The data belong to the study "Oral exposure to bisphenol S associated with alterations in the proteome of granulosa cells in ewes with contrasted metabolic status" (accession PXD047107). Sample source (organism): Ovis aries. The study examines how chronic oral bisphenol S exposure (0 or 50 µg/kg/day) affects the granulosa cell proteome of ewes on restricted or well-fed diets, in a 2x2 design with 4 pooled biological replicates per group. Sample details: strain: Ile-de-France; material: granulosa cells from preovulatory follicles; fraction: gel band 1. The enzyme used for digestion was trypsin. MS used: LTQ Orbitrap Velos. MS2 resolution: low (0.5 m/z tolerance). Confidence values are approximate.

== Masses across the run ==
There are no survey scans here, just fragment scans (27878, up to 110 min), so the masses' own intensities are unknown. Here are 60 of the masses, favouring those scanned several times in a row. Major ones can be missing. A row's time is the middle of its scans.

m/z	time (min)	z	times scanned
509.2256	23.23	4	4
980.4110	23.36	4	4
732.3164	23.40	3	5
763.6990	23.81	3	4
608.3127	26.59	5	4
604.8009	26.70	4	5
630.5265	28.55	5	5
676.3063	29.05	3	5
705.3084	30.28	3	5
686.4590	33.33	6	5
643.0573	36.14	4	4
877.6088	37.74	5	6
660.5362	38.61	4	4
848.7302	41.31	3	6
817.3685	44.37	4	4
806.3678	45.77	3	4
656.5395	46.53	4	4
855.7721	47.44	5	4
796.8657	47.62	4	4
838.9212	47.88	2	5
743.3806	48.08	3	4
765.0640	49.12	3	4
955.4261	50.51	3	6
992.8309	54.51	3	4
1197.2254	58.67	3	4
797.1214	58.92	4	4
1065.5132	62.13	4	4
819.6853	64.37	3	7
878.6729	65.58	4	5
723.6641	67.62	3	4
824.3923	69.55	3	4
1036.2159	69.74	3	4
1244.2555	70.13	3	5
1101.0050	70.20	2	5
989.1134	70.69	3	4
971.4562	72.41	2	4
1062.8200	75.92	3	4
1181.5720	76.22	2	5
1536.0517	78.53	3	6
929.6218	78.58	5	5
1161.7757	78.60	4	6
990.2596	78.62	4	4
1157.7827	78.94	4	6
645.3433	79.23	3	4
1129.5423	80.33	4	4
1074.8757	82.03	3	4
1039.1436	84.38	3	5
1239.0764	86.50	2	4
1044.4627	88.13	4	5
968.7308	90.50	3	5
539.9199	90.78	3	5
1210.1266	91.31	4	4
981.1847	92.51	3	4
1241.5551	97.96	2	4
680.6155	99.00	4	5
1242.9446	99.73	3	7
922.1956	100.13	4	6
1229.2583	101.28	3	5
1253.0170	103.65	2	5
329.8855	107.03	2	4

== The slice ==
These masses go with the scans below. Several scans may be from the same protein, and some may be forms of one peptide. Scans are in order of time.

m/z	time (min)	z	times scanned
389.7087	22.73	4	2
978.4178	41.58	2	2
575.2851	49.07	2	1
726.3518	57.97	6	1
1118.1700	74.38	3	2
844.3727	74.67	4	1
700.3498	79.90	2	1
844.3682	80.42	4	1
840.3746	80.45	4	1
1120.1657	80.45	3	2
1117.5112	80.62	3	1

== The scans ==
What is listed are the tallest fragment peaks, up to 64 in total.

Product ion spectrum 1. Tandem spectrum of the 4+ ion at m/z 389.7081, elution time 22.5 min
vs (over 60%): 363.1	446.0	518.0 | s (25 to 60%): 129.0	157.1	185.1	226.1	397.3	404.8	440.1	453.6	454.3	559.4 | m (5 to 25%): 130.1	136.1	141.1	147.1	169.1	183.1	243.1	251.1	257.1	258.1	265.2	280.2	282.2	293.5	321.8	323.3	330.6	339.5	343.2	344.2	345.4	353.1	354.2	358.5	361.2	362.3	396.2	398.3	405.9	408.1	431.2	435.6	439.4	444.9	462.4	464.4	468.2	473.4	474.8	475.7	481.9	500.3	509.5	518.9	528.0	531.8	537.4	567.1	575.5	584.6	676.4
Assigned peaks: Y immonium (136.1), y1 (147.1), b3 (257.1), b7²⁺ (280.2), y9²⁺ (528.0), b7 (559.4), b12²⁺ (575.5)
What it could be:
1) AGKGSTGYSINLPYK [moderate, 65%]
2) other [very low, 35%]

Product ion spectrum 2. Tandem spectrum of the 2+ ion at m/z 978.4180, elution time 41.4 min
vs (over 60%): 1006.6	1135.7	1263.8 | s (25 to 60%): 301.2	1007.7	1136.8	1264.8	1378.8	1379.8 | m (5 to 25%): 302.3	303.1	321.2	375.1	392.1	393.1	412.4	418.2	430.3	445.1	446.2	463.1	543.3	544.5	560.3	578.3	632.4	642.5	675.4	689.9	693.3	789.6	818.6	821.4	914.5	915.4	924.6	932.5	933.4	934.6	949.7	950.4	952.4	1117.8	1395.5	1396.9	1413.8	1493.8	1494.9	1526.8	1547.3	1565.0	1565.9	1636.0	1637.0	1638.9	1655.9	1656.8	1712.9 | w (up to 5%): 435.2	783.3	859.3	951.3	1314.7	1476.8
Assigned peaks: y3 (301.2), b2-H2O (303.1), b2 (321.2), b3 (392.1), b3 M+1 (393.1), y4-H2O (412.4), y4 (430.3), a4 (435.2), b4-NH3 (446.2), b4 (463.1), y5 (543.3), y5 M+1 (544.5), b5-H2O (560.3), b5 (578.3), y11²⁺ (632.4), y6 (642.5), b6-H2O (675.4), y12²⁺ (689.9), b6 (693.3), y14²⁺ (783.3), y7 (789.6), y15²⁺ (818.6), b7 (821.4), y8-NH3 (932.5), b8-NH3 (933.4), y8 (949.7), b8 (950.4), b8 M+1 (951.3), y9 (1006.6), y9 M+1 (1007.7), y10 (1135.7), y10 M+1 (1136.8), y11 (1263.8), y11 M+1 (1264.8), b11 (1314.7), y12 (1378.8), y12 M+1 (1379.8), b12-H2O (1395.5), b12 (1413.8), y13-NH3 (1476.8), y13 (1493.8), y13 M+1 (1494.9), b13 (1526.8), y14 (1565.0), y15 (1636.0), y15 M+1 (1637.0), b14 (1655.9), b14 M+1 (1656.8), b15 (1712.9)
What it could be:
1) C[+57.0215]C[+57.0215]AADDKEGC[+57.0215]FVLEGPK [very high, 99%]

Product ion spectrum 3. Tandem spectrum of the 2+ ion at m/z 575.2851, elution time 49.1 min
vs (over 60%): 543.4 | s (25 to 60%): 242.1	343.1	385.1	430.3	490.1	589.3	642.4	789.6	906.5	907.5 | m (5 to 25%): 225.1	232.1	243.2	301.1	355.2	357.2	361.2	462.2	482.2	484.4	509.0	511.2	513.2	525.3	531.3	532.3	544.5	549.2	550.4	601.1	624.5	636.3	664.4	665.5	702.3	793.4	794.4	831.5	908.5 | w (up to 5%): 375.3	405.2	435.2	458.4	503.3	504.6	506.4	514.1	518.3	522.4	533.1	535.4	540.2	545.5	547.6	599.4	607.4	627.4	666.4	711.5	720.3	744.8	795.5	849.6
Relative to scan 2, the neutral mass is about 806.27 Da lighter. The peaks in common include that scan's y3, y4, y5, y6 and y7. Moved by the same mass: scan 2's b12 to 607.4 (b5 here), b13 to 720.3 (b6 here), b15 to 906.5 (b8 here).
Assigned peaks: y3 (301.1), b3-H2O (343.1), b3 (361.2), y4 (430.3), b4-H2O (490.1), y5-H2O (525.3), y5 (543.4), y5 M+1 (544.5), b5-H2O (589.3), b5 (607.4), y6 (642.4), b6-H2O (702.3), b6 (720.3), y7 (789.6), b7-H2O (831.5), b8 (906.5)
What it could be:
1) EGC[+71.0371]FVLEGPK [high, 90%]

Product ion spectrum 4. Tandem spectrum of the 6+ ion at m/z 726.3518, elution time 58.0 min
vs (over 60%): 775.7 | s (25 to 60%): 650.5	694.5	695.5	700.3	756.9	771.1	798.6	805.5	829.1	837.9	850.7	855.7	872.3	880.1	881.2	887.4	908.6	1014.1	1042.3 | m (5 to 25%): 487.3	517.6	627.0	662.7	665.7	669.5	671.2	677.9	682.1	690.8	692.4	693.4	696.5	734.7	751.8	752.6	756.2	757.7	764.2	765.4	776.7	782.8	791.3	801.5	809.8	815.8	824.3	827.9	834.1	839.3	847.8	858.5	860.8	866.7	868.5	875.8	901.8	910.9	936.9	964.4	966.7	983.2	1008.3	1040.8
Assigned peaks: nothing assigned
What it could be: no confident match

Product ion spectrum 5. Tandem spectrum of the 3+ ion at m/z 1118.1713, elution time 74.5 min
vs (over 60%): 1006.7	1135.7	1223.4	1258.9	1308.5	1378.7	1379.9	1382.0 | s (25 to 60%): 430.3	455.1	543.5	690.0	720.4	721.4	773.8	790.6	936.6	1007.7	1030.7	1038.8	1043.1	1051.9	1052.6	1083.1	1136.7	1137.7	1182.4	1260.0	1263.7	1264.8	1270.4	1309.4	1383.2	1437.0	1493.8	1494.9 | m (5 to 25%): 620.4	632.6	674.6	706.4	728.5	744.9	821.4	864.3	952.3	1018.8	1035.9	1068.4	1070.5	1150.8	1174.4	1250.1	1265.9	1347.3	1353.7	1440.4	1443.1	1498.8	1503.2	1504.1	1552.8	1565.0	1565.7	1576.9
Relative to scan 2, this peptide measures about 1396.67 Da heavier. The peaks in common include that scan's y9, y10, y11, y11²⁺, y12, y12²⁺, y13 and y14.
Assigned peaks: y4 (430.3), y5 (543.5), y11²⁺ (632.6), y12²⁺ (690.0), b6-H2O (720.4), b6-NH3 (721.4), y9 (1006.7), y9 M+1 (1007.7), y27³⁺ (1051.9), y10 (1135.7), b20²⁺ (1174.4), y21²⁺ (1223.4), y22²⁺ (1258.9), y11 (1263.7), y23²⁺ (1308.5), b23-H2O²⁺ (1347.3), y12 (1378.7), y24²⁺ (1382.0), y13 (1493.8), y13 M+1 (1494.9), y26²⁺ (1503.2), y14 (1565.0), y27²⁺ (1576.9)
What it could be:
1) TVM[+15.9949]ENFVAFVDKC[+57.0215]C[+57.0215]AADDKEGC[+57.0215]FVLEGPK [very high, 99%]

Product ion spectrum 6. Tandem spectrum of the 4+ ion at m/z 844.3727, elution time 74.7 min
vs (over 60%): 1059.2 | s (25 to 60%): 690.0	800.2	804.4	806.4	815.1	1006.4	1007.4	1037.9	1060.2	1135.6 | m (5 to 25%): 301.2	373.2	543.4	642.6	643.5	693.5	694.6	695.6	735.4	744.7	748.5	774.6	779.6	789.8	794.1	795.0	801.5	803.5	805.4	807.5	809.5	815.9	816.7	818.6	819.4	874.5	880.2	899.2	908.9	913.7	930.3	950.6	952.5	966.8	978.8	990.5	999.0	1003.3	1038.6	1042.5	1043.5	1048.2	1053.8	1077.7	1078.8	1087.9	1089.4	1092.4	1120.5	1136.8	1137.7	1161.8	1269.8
Assigned peaks: nothing assigned
What it could be: unknown

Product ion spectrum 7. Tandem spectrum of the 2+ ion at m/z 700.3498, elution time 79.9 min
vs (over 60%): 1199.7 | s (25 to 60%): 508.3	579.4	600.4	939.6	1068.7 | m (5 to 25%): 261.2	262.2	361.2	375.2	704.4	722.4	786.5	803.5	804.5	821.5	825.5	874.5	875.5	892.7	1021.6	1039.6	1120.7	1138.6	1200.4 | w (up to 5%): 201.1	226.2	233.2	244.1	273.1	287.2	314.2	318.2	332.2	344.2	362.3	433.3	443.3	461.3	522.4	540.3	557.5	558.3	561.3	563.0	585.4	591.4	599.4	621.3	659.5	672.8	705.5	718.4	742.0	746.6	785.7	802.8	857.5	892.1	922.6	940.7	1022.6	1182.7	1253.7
Assigned peaks: b2 (201.1), y2 (262.2), b3-H2O (314.2), b3 (332.2), y3 (361.2), y3 M+1 (362.3), a4 (433.3), b4-H2O (443.3), b4 (461.3), y4 (508.3), b5-NH3 (558.3), y5-H2O (561.3), y5 (579.4), y10²⁺ (600.4), b6-H2O (704.4), b6 (722.4), b7-H2O (803.5), b7-NH3 (804.5), b7 (821.5), y7 (825.5), b8-H2O (874.5), b8-NH3 (875.5), y8 (939.6), y8 M+1 (940.7), b9-H2O (1021.6), b9 (1039.6), y9 (1068.7), b10-H2O (1120.7), b10 (1138.6), y10 (1199.7), b11 (1253.7)
What it could be:
1) TVMENFVAFVDK [very high, 99%]

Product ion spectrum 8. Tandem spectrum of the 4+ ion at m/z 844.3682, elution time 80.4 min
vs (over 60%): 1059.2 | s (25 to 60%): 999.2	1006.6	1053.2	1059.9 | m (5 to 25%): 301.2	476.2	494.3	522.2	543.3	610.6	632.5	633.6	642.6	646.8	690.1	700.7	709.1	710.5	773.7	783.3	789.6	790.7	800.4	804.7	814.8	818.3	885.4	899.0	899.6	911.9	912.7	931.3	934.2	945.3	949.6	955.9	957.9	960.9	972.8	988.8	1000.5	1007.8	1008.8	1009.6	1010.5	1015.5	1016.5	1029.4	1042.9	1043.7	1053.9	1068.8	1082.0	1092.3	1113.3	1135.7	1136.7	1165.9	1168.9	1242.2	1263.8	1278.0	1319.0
Against scan 5, this peptide measures about 21.95 Da heavier. Recurring here: that scan's y5, y9, y10, y11 and y11²⁺. Moved by the same mass, divided by the ion's charge: that scan's y27³⁺ to 1059.2.
Assigned peaks: y3 (301.2), y5 (543.3), y11²⁺ (632.5), y6 (642.6), b12²⁺ (710.5), y14²⁺ (783.3), y7 (789.6), y7 M+1 (790.7), y23³⁺ (885.4), b23³⁺ (911.9), y24³⁺ (934.2), y8 (949.6), b17²⁺ (999.2), y9 (1006.6), y18²⁺ (1042.9), y27-H2O³⁺ or y27-NH3³⁺ (1053.2), y27³⁺ (1059.2), y10 (1135.7), y20²⁺ (1168.9), y21²⁺ (1242.2), y11 (1263.8), y22²⁺ (1278.0)
What it could be:
1) TVMENFVAFVDKC[+57.0215]C[+57.0215]AADDKEGC[+57.0215]FVLEGPK with a calcium ion in place of two protons (+37.947 Da) (unlocalised) [high, 90%]

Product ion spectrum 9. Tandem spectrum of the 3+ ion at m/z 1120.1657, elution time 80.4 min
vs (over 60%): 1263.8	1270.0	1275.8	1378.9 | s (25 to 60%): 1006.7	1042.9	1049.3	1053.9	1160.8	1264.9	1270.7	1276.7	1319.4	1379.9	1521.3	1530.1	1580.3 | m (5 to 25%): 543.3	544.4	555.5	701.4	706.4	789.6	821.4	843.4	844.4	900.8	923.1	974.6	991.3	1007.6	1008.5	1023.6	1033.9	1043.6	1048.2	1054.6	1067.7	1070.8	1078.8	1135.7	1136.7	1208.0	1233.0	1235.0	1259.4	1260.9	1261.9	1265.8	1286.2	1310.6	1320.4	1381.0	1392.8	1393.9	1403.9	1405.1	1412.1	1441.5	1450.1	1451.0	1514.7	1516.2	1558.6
Relative to scan 5, this peptide measures about 5.98 Da heavier. The peaks in common include scan 5's y5, y9, y10, y11 and y12. Moved by the same mass, divided by the ion's charge: scan 5's y27³⁺ to 1053.9.
Assigned peaks: y5 (543.3), y7 (789.6), b7 (821.4), b17²⁺ (991.3), y9 (1006.7), y9 M+1 (1007.6), y18²⁺ (1042.9), y27³⁺ (1053.9), y10 (1135.7), y10 M+1 (1136.7), y20²⁺ (1160.8), y11 (1263.8), y11 M+1 (1264.9), y22²⁺ (1270.0), b11 (1275.8), b11 M+1 (1276.7), y23²⁺ (1319.4), y12 (1378.9), y12 M+1 (1379.9), y24²⁺ (1392.8), b12 (1403.9), y25²⁺ (1450.1), b26²⁺ (1530.1), b27²⁺ (1558.6)
What it could be:
1) TVMENFVAFVDKC[+57.0215]C[+57.0215]AADDKEGC[+57.0215]FVLEGPK and a sodium ion in place of a proton (+21.982 Da), position not fixed by the fragments [high, 90%]

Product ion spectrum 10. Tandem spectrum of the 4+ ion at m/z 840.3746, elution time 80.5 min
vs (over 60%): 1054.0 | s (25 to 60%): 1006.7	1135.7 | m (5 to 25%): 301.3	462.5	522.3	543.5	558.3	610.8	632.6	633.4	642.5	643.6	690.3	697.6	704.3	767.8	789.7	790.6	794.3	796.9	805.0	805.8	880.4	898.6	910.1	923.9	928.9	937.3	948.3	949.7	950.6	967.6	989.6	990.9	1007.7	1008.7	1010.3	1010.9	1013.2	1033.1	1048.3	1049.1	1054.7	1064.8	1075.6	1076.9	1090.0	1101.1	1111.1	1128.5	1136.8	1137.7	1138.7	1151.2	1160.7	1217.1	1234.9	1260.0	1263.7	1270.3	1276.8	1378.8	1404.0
The same neutral mass as scan 9, in a different charge state and at about the same time. Shared peaks include that scan's y5, y7, y9, y10, y11, y12, y20²⁺ and y27³⁺.
Assigned peaks: y3 (301.3), y5 (543.5), b5-NH3 (558.3), y11²⁺ (632.6), y6 (642.5), y7 (789.7), y24³⁺ (928.9), y8 (949.7), y9-NH3 (989.6), b17²⁺ (990.9), y9 (1006.7), y9 M+1 (1007.7), y26³⁺ (1010.3), y27³⁺ (1054.0), y19²⁺ (1111.1), y10 (1135.7), y10 M+1 (1136.8), b10 (1138.7), y20²⁺ (1160.7), y11 (1263.7), b22-H2O²⁺ (1276.8), y12 (1378.8)
What it could be:
1) TVMENFVAFVDKC[+57.0215]C[+57.0215]AADDKEGC[+57.0215]FVLEGPK plus a sodium ion in place of a proton (+21.982 Da), site not determined [high, 90%]

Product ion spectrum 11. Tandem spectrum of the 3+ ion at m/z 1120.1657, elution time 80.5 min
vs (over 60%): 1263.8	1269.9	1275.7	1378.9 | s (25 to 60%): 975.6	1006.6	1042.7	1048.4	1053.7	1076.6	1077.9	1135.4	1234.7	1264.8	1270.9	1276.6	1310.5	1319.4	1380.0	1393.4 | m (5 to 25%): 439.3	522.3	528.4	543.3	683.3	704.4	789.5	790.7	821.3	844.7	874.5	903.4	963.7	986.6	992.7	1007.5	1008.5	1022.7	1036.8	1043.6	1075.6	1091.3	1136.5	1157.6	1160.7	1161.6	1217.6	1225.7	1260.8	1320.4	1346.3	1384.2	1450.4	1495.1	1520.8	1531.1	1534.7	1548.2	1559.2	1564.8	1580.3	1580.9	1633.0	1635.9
Assigned peaks: y5 (543.3), b6-H2O (704.4), y7 (789.5), b8-H2O (874.5), y9 (1006.6), y9 M+1 (1007.5), y18²⁺ (1042.7), b18²⁺ (1048.4), y27³⁺ (1053.7), y20²⁺ (1160.7), y22-H2O²⁺ (1260.8), y11 (1263.8), y11 M+1 (1264.8), y22²⁺ (1269.9), b11 (1275.7), b11 M+1 (1276.6), y23²⁺ (1319.4), y12 (1378.9), y12 M+1 (1380.0), b26-H2O²⁺ (1520.8), y14 (1564.8), y15 (1635.9)
What it could be:
1) TVMENFVAFVDKC[+57.0215]C[+57.0215]AADDKEGC[+57.0215]FVLEGPK with a sodium ion in place of a proton (+21.982 Da); the site is not settled [low, 40%]
2) other [low, 60%]

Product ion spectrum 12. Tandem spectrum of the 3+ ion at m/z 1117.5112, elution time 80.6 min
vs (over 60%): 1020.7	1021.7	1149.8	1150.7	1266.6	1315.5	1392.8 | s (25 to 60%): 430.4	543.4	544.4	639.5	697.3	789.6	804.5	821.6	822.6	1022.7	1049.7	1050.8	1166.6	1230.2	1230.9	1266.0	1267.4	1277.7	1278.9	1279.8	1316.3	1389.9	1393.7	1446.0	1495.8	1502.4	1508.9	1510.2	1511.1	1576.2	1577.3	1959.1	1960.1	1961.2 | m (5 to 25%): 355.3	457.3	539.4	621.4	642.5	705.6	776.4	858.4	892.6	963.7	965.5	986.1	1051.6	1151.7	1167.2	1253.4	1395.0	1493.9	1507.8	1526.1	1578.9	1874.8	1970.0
Compared with scan 3, the neutral mass is about 2200.96 Da heavier. The peaks in common include that scan's y4, y5, y6 and y7.
Assigned peaks: y4 (430.4), y5 (543.4), y11²⁺ (639.5), y6 (642.5), y12²⁺ (697.3), y7 (789.6), b7-NH3 (804.5), b7 (821.6), b8 (892.6), y8 (963.7), y9 (1020.7), y9 M+1 (1021.7), y18²⁺ (1049.7), y10 (1149.8), y21²⁺ (1230.2), y22²⁺ (1266.0), y11 (1277.7), y23²⁺ (1315.5), y12 (1392.8), y12 M+1 (1393.7), y25²⁺ (1446.0), y13 (1507.8), y26²⁺ (1510.2), b26²⁺ (1526.1), y14 (1578.9), b17 (1959.1), b17 M+1 (1960.1), y17 (1970.0)
What it could be:
1) TVMENFVAFVDKC[+57.0215]C[+57.0215]AADDKEGC[+71.0371]FVLEGPK [moderate, 70%]
2) other [very low, 30%]

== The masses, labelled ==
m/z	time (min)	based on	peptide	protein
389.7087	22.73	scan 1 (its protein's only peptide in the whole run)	AGKGSTGYSINLPYK (uncertain)	Uncharacterized protein (A0AC11DLX3), if the peptide is right (rests on one peptide)
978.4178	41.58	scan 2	C[+57.0215]C[+57.0215]AADDKEGC[+57.0215]FVLEGPK	ALB
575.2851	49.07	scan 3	EGC[+71.0371]FVLEGPK	ALB
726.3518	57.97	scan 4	not assigned	-
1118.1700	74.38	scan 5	TVM[+15.9949]ENFVAFVDKC[+57.0215]C[+57.0215]AADDKEGC[+57.0215]FVLEGPK	ALB
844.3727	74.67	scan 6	not assigned	-
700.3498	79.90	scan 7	TVMENFVAFVDK	ALB
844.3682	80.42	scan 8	TVMENFVAFVDKC[+57.0215]C[+57.0215]AADDKEGC[+57.0215]FVLEGPK plus a calcium ion in place of two protons (+37.947 Da), site not determined	ALB
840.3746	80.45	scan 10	TVMENFVAFVDKC[+57.0215]C[+57.0215]AADDKEGC[+57.0215]FVLEGPK with a sodium ion in place of a proton (+21.982 Da) (unlocalised)	ALB
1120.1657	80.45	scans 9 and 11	TVMENFVAFVDKC[+57.0215]C[+57.0215]AADDKEGC[+57.0215]FVLEGPK with a sodium ion in place of a proton (+21.982 Da) (unlocalised)	ALB
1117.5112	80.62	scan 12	TVMENFVAFVDKC[+57.0215]C[+57.0215]AADDKEGC[+71.0371]FVLEGPK (uncertain)	ALB, if the peptide is right

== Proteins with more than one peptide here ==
- Scans 2, 3, 5, 7, 8, 9 and 10: 4 peptides of Albumin (ALB, P14639). These scans cover residues 569-597 of its 607 residues. Scans 11 and 12 may belong here too.